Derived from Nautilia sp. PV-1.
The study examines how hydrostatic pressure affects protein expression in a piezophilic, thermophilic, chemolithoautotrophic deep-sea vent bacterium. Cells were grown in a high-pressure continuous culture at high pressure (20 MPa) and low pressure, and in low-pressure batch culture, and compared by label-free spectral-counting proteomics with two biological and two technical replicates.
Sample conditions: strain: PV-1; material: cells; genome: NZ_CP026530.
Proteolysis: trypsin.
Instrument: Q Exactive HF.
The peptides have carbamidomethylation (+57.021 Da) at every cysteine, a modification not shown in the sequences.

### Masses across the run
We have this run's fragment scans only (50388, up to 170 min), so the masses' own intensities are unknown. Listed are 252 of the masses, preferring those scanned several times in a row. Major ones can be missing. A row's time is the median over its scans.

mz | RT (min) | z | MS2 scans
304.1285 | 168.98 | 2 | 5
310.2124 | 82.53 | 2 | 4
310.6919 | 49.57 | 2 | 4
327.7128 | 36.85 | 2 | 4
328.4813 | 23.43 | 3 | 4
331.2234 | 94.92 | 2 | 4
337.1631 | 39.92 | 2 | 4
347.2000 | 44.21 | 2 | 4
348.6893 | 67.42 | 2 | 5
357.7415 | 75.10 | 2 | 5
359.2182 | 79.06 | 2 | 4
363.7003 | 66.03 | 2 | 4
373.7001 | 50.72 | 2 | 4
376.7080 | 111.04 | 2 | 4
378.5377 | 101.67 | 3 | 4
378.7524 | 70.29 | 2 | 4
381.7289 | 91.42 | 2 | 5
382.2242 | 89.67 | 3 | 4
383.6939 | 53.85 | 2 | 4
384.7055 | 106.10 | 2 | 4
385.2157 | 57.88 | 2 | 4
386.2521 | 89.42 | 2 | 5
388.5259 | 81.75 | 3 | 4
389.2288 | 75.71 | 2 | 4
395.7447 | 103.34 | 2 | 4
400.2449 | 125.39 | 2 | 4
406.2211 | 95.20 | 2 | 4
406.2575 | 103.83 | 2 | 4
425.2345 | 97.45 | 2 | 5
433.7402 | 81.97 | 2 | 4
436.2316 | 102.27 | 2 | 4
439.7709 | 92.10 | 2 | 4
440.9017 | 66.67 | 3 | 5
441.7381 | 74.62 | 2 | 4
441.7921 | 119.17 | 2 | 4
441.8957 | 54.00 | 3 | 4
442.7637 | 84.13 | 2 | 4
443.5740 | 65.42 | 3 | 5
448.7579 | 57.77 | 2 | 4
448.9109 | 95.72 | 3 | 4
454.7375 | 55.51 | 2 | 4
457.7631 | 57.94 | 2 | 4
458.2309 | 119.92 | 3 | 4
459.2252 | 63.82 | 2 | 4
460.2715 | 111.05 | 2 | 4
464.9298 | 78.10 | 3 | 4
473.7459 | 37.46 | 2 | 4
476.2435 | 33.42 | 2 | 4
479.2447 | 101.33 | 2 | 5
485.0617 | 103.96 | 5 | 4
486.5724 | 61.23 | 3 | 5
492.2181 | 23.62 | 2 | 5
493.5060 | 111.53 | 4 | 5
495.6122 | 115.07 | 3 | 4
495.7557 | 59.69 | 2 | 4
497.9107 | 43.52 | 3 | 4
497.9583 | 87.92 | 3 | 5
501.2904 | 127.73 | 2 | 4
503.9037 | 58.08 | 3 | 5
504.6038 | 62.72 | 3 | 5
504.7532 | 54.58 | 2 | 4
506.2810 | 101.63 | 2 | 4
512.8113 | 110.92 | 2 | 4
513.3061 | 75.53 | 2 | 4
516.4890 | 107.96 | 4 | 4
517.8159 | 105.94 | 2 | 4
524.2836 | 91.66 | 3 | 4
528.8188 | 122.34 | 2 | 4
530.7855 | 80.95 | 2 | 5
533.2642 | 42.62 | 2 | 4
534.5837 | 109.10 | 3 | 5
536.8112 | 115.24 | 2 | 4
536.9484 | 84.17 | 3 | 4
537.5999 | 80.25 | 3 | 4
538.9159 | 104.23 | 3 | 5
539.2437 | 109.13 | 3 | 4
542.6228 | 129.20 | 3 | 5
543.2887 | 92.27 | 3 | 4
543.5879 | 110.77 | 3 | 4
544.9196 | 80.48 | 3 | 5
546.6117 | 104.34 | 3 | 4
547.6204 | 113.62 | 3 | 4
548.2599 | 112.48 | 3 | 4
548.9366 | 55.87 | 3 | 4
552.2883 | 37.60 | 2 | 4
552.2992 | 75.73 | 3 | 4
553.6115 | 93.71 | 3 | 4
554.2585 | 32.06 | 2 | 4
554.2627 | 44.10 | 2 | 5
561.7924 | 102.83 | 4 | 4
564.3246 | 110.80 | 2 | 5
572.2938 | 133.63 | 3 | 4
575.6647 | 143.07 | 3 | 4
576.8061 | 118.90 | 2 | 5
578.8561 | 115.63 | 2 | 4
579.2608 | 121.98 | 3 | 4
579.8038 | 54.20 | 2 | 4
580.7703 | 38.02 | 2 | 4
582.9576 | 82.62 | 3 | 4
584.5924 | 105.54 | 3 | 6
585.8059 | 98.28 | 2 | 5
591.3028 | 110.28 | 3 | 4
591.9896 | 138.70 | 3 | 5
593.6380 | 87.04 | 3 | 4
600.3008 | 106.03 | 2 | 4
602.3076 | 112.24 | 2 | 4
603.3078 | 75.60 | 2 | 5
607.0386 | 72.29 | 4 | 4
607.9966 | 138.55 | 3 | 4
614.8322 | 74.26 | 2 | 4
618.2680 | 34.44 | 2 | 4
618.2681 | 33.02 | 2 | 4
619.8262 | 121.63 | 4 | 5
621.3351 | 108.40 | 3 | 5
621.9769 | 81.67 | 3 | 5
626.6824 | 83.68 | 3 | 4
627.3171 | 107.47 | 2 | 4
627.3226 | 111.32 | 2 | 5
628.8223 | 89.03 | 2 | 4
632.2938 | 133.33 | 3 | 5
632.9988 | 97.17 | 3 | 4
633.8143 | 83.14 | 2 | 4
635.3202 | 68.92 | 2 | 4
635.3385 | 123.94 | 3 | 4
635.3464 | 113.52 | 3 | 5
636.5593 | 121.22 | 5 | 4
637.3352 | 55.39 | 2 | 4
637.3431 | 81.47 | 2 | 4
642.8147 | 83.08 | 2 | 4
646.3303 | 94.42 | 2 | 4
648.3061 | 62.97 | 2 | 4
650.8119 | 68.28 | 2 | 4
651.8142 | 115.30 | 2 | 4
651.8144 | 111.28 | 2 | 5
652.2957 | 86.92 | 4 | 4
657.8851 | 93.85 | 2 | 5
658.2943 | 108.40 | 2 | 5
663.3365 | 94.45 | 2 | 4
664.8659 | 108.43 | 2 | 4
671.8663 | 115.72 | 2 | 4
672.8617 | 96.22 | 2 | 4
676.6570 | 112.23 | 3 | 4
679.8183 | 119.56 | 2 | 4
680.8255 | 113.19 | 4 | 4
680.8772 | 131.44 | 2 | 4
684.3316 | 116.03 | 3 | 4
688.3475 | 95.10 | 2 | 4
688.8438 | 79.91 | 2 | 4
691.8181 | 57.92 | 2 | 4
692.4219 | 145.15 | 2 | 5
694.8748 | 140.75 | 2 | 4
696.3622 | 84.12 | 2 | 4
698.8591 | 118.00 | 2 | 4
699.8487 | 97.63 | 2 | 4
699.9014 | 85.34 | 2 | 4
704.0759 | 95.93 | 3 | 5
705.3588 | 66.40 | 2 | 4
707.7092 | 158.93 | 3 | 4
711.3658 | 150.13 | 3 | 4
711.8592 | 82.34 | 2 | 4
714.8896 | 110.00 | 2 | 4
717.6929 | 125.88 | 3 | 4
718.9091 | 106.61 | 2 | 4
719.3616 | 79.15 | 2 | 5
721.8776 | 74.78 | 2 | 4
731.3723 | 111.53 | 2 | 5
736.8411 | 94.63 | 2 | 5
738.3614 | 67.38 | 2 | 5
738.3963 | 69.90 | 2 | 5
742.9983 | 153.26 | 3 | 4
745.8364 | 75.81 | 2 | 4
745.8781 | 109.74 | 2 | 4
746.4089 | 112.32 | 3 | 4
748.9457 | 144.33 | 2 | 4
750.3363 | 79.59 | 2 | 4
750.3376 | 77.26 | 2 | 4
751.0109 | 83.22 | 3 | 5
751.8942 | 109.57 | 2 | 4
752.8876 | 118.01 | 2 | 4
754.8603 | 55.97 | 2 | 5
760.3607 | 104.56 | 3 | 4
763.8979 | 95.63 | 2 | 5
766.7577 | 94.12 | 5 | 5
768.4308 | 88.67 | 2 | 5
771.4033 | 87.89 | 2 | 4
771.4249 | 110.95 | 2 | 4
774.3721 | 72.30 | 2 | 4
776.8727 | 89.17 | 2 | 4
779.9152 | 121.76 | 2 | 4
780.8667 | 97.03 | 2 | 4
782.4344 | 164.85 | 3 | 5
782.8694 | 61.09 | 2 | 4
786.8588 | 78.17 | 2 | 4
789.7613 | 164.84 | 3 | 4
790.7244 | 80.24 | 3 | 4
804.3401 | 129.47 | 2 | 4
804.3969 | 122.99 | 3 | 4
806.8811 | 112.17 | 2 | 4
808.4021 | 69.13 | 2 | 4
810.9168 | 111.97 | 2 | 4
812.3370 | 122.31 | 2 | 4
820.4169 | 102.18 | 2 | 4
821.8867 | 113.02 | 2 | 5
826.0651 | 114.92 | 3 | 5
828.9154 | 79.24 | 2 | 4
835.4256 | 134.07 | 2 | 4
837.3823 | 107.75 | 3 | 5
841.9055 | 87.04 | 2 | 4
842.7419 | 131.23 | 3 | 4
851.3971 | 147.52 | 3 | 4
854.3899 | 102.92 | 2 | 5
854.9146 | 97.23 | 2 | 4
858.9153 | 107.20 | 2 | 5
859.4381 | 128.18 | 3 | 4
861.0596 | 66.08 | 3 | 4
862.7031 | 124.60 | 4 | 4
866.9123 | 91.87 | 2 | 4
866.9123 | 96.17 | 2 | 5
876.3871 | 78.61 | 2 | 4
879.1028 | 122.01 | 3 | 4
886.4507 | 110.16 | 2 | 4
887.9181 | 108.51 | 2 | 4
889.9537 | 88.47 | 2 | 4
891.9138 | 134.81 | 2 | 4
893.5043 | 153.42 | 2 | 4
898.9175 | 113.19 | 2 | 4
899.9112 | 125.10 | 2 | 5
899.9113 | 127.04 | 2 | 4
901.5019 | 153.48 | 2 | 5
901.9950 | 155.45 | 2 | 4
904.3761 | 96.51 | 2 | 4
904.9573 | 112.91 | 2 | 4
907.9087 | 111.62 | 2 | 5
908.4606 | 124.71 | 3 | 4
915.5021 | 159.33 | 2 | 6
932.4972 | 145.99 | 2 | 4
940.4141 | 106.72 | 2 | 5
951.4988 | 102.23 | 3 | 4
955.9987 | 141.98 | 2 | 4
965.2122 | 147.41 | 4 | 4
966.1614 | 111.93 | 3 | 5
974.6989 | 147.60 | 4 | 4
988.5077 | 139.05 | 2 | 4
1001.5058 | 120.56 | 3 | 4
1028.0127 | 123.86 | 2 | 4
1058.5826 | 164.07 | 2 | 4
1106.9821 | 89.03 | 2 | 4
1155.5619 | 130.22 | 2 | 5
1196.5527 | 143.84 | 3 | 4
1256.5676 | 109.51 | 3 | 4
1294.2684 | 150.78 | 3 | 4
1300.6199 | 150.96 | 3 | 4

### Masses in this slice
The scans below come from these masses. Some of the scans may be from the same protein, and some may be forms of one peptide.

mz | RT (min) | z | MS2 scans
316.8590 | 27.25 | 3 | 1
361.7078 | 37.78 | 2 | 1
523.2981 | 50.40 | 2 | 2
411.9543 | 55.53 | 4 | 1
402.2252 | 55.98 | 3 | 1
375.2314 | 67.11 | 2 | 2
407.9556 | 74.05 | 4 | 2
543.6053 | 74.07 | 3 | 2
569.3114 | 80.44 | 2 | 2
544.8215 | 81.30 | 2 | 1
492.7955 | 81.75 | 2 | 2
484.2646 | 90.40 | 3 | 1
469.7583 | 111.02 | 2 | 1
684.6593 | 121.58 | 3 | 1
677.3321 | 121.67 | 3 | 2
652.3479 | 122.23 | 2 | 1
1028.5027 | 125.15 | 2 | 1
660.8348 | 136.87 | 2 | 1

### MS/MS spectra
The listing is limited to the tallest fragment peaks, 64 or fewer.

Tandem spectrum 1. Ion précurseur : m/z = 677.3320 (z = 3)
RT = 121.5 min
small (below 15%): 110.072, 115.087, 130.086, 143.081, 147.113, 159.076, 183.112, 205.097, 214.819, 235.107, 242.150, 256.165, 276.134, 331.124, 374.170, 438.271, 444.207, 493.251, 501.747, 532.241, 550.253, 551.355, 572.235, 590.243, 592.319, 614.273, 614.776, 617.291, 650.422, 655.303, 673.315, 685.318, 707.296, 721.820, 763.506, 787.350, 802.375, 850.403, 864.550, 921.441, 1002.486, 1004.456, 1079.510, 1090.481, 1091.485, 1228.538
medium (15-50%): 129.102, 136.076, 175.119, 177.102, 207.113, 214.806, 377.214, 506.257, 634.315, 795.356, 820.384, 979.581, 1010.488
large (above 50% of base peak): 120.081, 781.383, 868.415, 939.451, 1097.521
Suggested sequence: AAIQSDSFISAASFQETTR
Confidence: firm, 99%
Protein: DNA-directed RNA polymerase subunit beta' (rpoC, B9L7J7, Nautilia profundicola)
Ion assignments: 115.09: a2 | 120.08: immonium F | 143.08: b2 | 159.08: int. SA | 175.12: y1 | 207.11: int. SF-CO | 235.11: int. SF | 242.15: int. IQ | 256.17: b3 | 276.13: int. FQ | 331.12: int. QSD | 377.21: y3 | 444.21: int. IQSD | 506.26: y4 | 617.29: y5-NH3 | 634.32: y5 | 655.30: b7-H2O | 673.32: b7 | 781.38: y6 | 802.38: b8-H2O | 820.38: b8 | 850.40: y7-H2O | 868.42: y7 | 921.44: y8-H2O | 939.45: y8 | 1002.49: b10-H2O | 1010.49: y9 | 1079.51: y10-H2O | 1097.52: y10

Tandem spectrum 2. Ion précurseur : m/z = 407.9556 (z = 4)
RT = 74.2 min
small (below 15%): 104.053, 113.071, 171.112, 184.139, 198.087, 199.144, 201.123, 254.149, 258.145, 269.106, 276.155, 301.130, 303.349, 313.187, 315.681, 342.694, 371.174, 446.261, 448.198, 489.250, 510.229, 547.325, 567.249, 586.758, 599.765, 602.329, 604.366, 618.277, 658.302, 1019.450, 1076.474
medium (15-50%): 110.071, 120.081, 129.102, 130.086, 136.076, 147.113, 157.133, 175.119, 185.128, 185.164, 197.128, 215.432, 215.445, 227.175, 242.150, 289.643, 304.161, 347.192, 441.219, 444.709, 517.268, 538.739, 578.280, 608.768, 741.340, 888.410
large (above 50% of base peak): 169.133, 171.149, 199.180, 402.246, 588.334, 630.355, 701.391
Suggested sequence: none found

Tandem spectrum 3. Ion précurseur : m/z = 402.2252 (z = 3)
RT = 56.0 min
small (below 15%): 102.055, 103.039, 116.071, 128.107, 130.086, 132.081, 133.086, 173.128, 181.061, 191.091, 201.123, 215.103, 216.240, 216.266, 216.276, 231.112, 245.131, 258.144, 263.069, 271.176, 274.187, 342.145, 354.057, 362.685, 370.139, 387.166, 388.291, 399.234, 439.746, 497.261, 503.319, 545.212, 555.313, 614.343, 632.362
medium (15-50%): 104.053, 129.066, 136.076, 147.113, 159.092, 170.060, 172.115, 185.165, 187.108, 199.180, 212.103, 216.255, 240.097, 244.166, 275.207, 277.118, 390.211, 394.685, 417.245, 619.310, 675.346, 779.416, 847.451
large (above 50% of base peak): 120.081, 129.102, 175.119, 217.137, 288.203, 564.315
Suggested sequence: none found

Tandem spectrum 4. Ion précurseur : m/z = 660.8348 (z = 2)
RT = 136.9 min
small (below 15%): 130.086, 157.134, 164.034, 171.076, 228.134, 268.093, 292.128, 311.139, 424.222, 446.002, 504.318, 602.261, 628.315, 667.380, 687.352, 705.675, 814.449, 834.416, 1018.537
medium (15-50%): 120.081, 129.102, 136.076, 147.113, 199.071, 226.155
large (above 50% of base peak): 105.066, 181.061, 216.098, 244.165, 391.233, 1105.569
Suggested sequence: SQSGFFYIFPK
Confidence: firm, 99%
Protein: Endonuclease MutS2 (mutS2, B9LA77, Nautilia profundicola)
Ion assignments: 120.08: immonium F | 129.10: y1-H2O | 130.09: y1-NH3 | 136.08: immonium Y | 147.11: y1 | 199.07: b2-NH3 | 216.10: b2 | 226.16: y2-H2O | 244.17: y2 | 292.13: int. SGF | 311.14: int. FY | 391.23: y3 | 424.22: int. FYI | 504.32: y4 | 667.38: y5 | 814.45: y6 | 1018.54: y8 | 1105.57: y9

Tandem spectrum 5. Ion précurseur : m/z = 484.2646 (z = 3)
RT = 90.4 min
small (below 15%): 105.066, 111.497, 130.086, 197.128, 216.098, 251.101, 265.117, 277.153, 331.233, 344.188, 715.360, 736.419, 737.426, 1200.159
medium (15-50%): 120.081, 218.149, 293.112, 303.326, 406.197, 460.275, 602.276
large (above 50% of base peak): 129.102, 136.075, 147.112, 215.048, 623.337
Suggested sequence: SQKEEILYEIAK
Confidence: firm, 99%
Protein: Endonuclease MutS2 (mutS2, B9LA77, Nautilia profundicola)
Ion assignments: 129.10: y1-H2O | 130.09: y1-NH3 | 136.08: immonium Y | 147.11: y1 | 216.10: b2 | 218.15: y2 | 265.12: int. YE-CO | 277.15: int. LY | 293.11: int. YE | 331.23: y3 | 344.19: b3 | 406.20: int. LYE | 460.28: y4 | 602.28: b5 | 623.34: y5 | 715.36: b6 | 736.42: y6

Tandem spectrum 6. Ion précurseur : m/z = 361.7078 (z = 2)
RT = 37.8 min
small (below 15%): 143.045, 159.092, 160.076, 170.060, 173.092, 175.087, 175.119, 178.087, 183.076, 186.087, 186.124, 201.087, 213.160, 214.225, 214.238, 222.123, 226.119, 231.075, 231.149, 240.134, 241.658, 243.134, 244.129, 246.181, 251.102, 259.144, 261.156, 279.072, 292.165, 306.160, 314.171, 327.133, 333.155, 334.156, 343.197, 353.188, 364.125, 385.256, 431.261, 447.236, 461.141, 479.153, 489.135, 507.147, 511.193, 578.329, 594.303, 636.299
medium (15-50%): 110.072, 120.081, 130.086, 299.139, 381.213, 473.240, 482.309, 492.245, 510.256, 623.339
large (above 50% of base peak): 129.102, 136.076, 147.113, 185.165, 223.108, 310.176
Suggested sequence: not identified

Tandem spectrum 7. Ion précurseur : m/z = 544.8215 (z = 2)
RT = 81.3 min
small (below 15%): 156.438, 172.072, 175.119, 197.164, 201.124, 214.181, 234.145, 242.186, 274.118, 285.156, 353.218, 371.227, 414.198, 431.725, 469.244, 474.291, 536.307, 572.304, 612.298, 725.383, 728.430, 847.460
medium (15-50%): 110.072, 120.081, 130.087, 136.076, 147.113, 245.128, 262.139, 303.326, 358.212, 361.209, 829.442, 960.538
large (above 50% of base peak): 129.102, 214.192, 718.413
Suggested sequence: KLEPFLVDK
Confidence: firm, 99%
Protein: Endonuclease MutS2 (mutS2, B9LA77, Nautilia profundicola)
Ion assignments: 120.08: immonium F | 129.10: y1-H2O | 130.09: y1-NH3 | 147.11: y1 | 214.19: a2 | 242.19: b2 | 245.13: int. PF | 262.14: y2 | 353.22: b3-H2O | 358.21: int. PFL | 361.21: y3 | 371.23: b3 | 474.29: y4 | 536.31: precursor-NH3++ | 572.30: int. PFLVD | 718.41: y6 | 728.43: b6 | 829.44: y7-H2O | 847.46: y7 | 960.54: y8

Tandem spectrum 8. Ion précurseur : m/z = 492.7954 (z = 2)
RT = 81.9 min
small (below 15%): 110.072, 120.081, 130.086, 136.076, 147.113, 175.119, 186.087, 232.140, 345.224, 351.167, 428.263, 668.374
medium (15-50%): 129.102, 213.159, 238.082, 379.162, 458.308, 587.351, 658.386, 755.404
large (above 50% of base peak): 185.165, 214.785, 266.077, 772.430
Suggested sequence: VINAEILGR
Confidence: firm, 99%
Protein: Endonuclease MutS2 (mutS2, B9LA77, Nautilia profundicola)
Ion assignments: 175.12: y1 | 185.17: a2 | 186.09: int. NA | 213.16: b2 | 232.14: y2 | 345.22: y3 | 458.31: y4 | 587.35: y5 | 658.39: y6 | 755.40: y7-NH3 | 772.43: y7

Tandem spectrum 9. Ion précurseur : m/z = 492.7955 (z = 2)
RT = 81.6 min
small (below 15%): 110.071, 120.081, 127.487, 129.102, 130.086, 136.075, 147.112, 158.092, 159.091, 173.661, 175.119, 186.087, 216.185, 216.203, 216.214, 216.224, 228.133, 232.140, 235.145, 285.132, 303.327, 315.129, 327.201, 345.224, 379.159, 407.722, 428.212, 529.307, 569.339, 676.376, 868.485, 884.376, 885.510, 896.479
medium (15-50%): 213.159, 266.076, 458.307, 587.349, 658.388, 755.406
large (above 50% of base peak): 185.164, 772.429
Same precursor as scan 8 and at about the same time. Shared peaks include that scan's b2, y1, y2, y3, y4, y5, y6 and y7.
Suggested sequence: VINAEILGR
Confidence: firm, 99%
Protein: Endonuclease MutS2 (mutS2, B9LA77, Nautilia profundicola)
Ion assignments: 158.09: y1-NH3 | 175.12: y1 | 185.16: a2 | 186.09: int. NA | 213.16: b2 | 228.13: int. IN | 232.14: y2 | 315.13: int. NAE | 327.20: b3 | 345.22: y3 | 428.21: int. INAE | 458.31: y4 | 569.34: y5-H2O | 587.35: y5 | 658.39: y6 | 755.41: y7-NH3 | 772.43: y7 | 868.49: y8-NH3 | 885.51: y8

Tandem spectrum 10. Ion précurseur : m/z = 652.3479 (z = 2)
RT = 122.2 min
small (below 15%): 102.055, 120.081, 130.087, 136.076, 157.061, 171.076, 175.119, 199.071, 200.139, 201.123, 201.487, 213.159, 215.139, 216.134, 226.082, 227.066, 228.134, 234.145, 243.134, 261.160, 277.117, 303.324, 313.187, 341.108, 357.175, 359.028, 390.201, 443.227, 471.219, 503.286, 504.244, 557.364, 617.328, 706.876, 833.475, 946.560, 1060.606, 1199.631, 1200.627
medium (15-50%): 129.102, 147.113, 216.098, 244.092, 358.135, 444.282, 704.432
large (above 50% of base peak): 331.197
Suggested sequence: NENLEFILPSK
Confidence: firm, 99%
Protein: Endonuclease MutS2 (mutS2, B9LA77, Nautilia profundicola)
Ion assignments: 102.06: immonium E | 120.08: immonium F | 129.10: y1-H2O | 130.09: y1-NH3 | 147.11: y1 | 200.14: int. NL-CO | 215.14: int. LE-CO | 216.10: a2 | 216.13: y2-H2O | 226.08: b2-H2O | 227.07: b2-NH3 | 228.13: int. NL | 234.15: y2 | 243.13: int. LE | 244.09: b2 | 261.16: int. FI | 277.12: int. EF | 313.19: y3-H2O | 331.20: y3 | 341.11: b3-NH3 | 357.18: int. ENL | 358.14: b3 | 390.20: int. LEF | 443.23: a4 | 444.28: y4 | 471.22: b4 | 503.29: int. LEFI | 504.24: int. NLEF | 557.36: y5 | 704.43: y6 | 833.48: y7 | 946.56: y8 | 1060.61: y9

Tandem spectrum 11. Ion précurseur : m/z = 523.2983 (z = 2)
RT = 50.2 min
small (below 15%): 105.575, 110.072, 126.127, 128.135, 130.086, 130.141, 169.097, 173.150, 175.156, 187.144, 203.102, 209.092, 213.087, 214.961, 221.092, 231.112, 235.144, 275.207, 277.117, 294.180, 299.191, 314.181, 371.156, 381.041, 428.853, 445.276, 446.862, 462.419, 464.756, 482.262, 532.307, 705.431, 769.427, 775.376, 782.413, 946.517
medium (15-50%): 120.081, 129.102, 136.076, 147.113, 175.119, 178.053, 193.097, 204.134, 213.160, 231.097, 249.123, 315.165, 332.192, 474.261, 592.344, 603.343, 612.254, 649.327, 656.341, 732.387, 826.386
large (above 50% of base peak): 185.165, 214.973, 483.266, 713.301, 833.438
Suggested sequence: VLTEASIQGK
Confidence: firm, 99%
Protein: DNA-directed RNA polymerase subunit beta' (rpoC, B9L7J7, Nautilia profundicola)
Ion assignments: 129.10: y1-H2O | 130.09: y1-NH3 | 147.11: y1 | 185.17: a2 | 204.13: y2 | 213.16: b2 | 314.18: y3-H2O | 315.17: y3-NH3 | 332.19: y3 | 445.28: y4 | 464.76: y9-H2O++ | 532.31: y5 | 603.34: y6 | 732.39: y7 | 833.44: y8 | 946.52: y9

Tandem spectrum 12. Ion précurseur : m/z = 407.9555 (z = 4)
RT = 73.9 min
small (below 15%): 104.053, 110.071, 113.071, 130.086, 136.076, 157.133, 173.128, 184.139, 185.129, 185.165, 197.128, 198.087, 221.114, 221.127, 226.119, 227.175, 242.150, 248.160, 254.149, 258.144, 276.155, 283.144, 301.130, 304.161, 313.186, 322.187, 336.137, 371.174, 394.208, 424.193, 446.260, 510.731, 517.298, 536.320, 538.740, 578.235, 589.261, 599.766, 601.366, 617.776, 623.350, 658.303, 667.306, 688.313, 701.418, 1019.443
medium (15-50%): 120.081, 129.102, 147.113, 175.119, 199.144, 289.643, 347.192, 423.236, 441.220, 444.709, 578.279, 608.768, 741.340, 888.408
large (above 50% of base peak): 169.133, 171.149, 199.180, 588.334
Suggested sequence: no reliable match

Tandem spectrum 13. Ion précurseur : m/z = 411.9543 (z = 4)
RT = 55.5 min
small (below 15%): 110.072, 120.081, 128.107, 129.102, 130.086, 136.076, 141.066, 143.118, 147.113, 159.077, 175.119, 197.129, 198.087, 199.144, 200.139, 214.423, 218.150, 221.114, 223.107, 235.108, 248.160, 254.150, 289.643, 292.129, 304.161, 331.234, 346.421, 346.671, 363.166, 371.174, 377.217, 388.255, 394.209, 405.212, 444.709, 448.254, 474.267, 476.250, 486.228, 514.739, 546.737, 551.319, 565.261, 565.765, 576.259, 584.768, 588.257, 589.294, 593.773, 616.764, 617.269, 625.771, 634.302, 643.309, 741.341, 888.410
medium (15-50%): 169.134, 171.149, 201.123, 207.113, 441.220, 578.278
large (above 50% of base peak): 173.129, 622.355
Suggested sequence: unidentified

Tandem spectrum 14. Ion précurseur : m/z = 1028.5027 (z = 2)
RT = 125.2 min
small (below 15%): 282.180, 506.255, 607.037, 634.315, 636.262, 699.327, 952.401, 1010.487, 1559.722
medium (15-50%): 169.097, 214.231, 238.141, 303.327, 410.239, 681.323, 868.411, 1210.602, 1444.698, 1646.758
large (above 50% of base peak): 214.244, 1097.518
Relative to scan 1, the neutral mass is about 26.02 Da heavier. The peaks in common include that scan's y4, y5, y7, y9 and y10. Shifted by that mass: scan 1's b2 to 169.10, b3 to 282.18, b7 to 699.33.
Suggested sequence: (+26.02)-AAIQSDSFISAASFQETTR
Confidence: good, 90%
Protein: DNA-directed RNA polymerase subunit beta' (rpoC, B9L7J7, Nautilia profundicola)
Ion assignments: 169.10: b2 | 282.18: b3 | 410.24: b4 | 506.26: y4 | 634.32: y5 | 681.32: b7-H2O | 699.33: b7 | 868.41: y7 | 1010.49: y9 | 1097.52: y10 | 1210.60: y11 | 1444.70: y13 | 1559.72: y14 | 1646.76: y15

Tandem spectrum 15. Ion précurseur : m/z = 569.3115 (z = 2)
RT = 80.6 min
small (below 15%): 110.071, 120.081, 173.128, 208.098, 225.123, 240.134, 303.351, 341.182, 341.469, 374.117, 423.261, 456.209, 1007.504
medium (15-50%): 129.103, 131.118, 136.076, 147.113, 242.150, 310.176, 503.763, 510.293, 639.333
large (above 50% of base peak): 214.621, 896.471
Suggested sequence: IQGSIESLYK
Confidence: firm, 99%
Protein: Endonuclease MutS2 (mutS2, B9LA77, Nautilia profundicola)
Ion assignments: 129.10: y1-H2O | 136.08: immonium Y | 147.11: y1 | 225.12: b2-NH3 | 242.15: b2 | 310.18: y2 | 423.26: y3 | 503.76: y9-H2O++ | 510.29: y4 | 639.33: y5 | 896.47: y8 | 1007.50: y9-NH3

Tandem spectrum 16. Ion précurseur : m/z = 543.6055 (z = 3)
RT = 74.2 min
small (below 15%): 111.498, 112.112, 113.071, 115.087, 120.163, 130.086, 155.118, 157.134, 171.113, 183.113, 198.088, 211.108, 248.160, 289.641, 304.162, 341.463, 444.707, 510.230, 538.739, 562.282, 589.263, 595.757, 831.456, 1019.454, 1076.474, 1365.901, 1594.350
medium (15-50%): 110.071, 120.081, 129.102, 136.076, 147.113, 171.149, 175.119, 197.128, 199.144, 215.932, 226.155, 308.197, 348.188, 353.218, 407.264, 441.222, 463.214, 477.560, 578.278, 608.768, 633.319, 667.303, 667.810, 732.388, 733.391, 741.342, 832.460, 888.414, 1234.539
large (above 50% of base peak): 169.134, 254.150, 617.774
Suggested sequence: no reliable match

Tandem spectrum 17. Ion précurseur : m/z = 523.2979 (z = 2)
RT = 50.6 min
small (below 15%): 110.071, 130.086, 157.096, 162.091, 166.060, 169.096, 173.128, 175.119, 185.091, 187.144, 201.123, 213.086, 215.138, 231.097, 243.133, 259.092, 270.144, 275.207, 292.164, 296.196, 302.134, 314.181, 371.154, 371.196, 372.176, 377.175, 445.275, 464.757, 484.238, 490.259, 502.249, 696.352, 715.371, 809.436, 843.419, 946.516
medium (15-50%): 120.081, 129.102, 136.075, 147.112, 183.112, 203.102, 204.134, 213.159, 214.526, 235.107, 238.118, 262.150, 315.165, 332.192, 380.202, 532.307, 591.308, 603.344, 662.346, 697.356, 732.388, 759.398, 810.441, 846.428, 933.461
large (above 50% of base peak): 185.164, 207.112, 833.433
The same precursor as scan 11 and at about the same time. Shared peaks include that scan's y2, y3, y4, y5, y6, y7, y8 and y9.
Suggested sequence: VLTEASIQGK
Confidence: firm, 99%
Protein: DNA-directed RNA polymerase subunit beta' (rpoC, B9L7J7, Nautilia profundicola)
Ion assignments: 129.10: y1-H2O | 130.09: y1-NH3 | 147.11: y1 | 185.16: a2 | 204.13: y2 | 213.16: b2 | 296.20: b3-H2O | 302.13: int. TEA | 314.18: y3-H2O | 315.17: y3-NH3 | 332.19: y3 | 445.28: y4 | 464.76: y9-H2O++ | 532.31: y5 | 603.34: y6 | 732.39: y7 | 833.43: y8 | 946.52: y9

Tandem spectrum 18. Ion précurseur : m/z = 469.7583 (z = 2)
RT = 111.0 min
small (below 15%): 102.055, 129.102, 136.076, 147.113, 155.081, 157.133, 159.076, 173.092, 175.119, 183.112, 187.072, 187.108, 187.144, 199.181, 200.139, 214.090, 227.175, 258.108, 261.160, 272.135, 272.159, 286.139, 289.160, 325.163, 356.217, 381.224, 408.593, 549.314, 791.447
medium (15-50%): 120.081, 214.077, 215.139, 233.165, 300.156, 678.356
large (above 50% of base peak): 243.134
Suggested sequence: FLEFINR
Confidence: good, 85%
Protein: Endonuclease MutS2 (mutS2, B9LA77, Nautilia profundicola)
Ion assignments: 102.06: immonium E | 120.08: immonium F | 175.12: y1 | 233.17: a2 | 261.16: b2 | 272.14: y2-NH3 | 289.16: y2 | 549.31: y4 | 678.36: y5 | 791.45: y6

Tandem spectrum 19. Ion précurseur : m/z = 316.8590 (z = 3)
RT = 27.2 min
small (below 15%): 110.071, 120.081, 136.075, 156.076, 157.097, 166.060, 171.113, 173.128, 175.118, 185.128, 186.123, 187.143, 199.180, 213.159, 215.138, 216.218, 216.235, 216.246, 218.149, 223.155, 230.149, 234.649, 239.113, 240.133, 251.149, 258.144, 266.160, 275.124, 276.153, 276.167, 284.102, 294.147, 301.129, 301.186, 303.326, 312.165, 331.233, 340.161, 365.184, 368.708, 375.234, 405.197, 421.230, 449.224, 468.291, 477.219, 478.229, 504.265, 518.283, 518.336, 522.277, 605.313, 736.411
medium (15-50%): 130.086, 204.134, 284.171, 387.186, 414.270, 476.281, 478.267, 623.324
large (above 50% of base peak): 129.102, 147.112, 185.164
Suggested sequence: IVITTHHK
Confidence: firm, 99%
Protein: Endonuclease MutS2 (mutS2, B9LA77, Nautilia profundicola)
Ion assignments: 110.07: immonium H | 129.10: y1-H2O | 130.09: y1-NH3 | 147.11: y1 | 185.16: a2 | 213.16: b2 | 266.16: y2-H2O | 284.17: y2 | 312.17: y5++ | 340.16: int. TTH | 368.71: y6++ | 421.23: y3 | 477.22: int. TTHH | 504.27: y4-H2O | 522.28: y4 | 605.31: y5-H2O | 623.32: y5 | 736.41: y6

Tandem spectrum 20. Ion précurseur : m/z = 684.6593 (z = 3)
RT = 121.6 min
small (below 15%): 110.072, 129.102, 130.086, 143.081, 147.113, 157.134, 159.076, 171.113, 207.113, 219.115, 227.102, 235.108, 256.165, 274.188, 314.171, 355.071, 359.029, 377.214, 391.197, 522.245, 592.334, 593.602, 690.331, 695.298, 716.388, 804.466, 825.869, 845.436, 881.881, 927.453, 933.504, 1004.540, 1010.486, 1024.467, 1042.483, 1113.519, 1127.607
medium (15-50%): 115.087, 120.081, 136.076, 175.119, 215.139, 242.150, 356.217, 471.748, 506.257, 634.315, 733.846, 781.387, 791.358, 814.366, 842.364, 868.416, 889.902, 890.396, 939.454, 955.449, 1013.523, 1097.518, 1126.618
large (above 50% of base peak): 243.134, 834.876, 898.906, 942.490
Relative to scan 1, this peptide measures about 21.98 Da heavier. The peaks in common include scan 1's y3, y4, y5, y6, y7, y8, y9 and y10. Shifted by that mass: scan 1's b7 to 695.30, b8 to 842.36.
Suggested sequence: AAIQSDSFISAASFQETTR + a sodium ion in place of a proton (+21.982 Da) (site open)
Confidence: good, 90%
Protein: DNA-directed RNA polymerase subunit beta' (rpoC, B9L7J7, Nautilia profundicola)
Ion assignments: 115.09: a2 | 120.08: immonium F | 143.08: b2 | 159.08: int. SA | 175.12: y1 | 207.11: int. SF-CO | 235.11: int. SF | 242.15: int. IQ | 256.17: b3 | 377.21: y3 | 391.20: y6++ | 506.26: y4 | 634.32: y5 | 695.30: b7 | 781.39: y6 | 791.36: y14++ | 814.37: a8 | 825.87: y15-H2O++ | 834.88: y15++ | 842.36: b8 | 868.42: y7 | 889.90: y16-H2O++ | 890.40: y16-NH3++ | 898.91: y16++ | 927.45: a9 | 939.45: y8 | 955.45: b9 | 1010.49: y9 | 1024.47: b10-H2O | 1042.48: b10 | 1097.52: y10 | 1113.52: b11

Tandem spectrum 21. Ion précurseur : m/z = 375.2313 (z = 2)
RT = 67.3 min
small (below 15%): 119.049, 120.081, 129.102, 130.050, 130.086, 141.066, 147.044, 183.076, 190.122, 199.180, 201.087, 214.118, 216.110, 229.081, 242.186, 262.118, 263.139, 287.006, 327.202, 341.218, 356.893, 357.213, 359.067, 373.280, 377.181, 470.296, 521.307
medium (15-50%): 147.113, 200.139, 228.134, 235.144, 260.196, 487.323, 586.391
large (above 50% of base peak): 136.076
Suggested sequence: GVGYIIK
Confidence: good, 85%
Protein: Two component transcriptional regulator, winged helix family (NAMH_1013, B9L9V5, Nautilia profundicola)
Ion assignments: 129.10: a2 | 130.09: y1-NH3 | 136.08: immonium Y | 147.11: y1 | 214.12: b3 | 242.19: y2-H2O | 260.20: y2 | 373.28: y3 | 377.18: b4

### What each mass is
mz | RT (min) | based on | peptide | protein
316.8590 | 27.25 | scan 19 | IVITTHHK | mutS2
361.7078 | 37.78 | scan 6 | unassigned | -
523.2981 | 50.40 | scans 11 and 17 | VLTEASIQGK | rpoC
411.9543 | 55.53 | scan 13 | unassigned | -
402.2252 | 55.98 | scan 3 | unassigned | -
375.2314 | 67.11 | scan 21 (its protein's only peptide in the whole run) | GVGYIIK | Two component transcriptional regulator, winged helix family (B9L9V5) (rests on one peptide)
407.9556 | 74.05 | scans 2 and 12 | unassigned | -
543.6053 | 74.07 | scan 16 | unassigned | -
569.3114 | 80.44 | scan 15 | IQGSIESLYK | mutS2
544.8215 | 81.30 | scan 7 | KLEPFLVDK | mutS2
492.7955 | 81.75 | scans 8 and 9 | VINAEILGR | mutS2
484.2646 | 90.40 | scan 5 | SQKEEILYEIAK | mutS2
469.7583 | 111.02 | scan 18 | FLEFINR | mutS2
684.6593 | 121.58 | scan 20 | AAIQSDSFISAASFQETTR, carrying a sodium ion in place of a proton (+21.982 Da) at an undetermined site | rpoC
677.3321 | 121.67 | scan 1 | AAIQSDSFISAASFQETTR | rpoC
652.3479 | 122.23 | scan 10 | NENLEFILPSK | mutS2
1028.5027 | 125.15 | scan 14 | (+26.02)-AAIQSDSFISAASFQETTR | rpoC
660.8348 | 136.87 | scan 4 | SQSGFFYIFPK | mutS2

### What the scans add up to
- Scans 1, 11, 14, 17 and 20: 2 peptides of DNA-directed RNA polymerase subunit beta' (rpoC, B9L7J7, Nautilia profundicola). These scans cover residues 1436-1464 of its 1500 residues.
- Scans 4, 5, 7, 8, 9, 10, 15, 18 and 19: 8 peptides of Endonuclease MutS2 (mutS2, B9LA77, Nautilia profundicola). These scans cover residues 26-35, 151-159, 179-198, 212-223, 235-241, 258-268 and 407-414 of its 721 residues.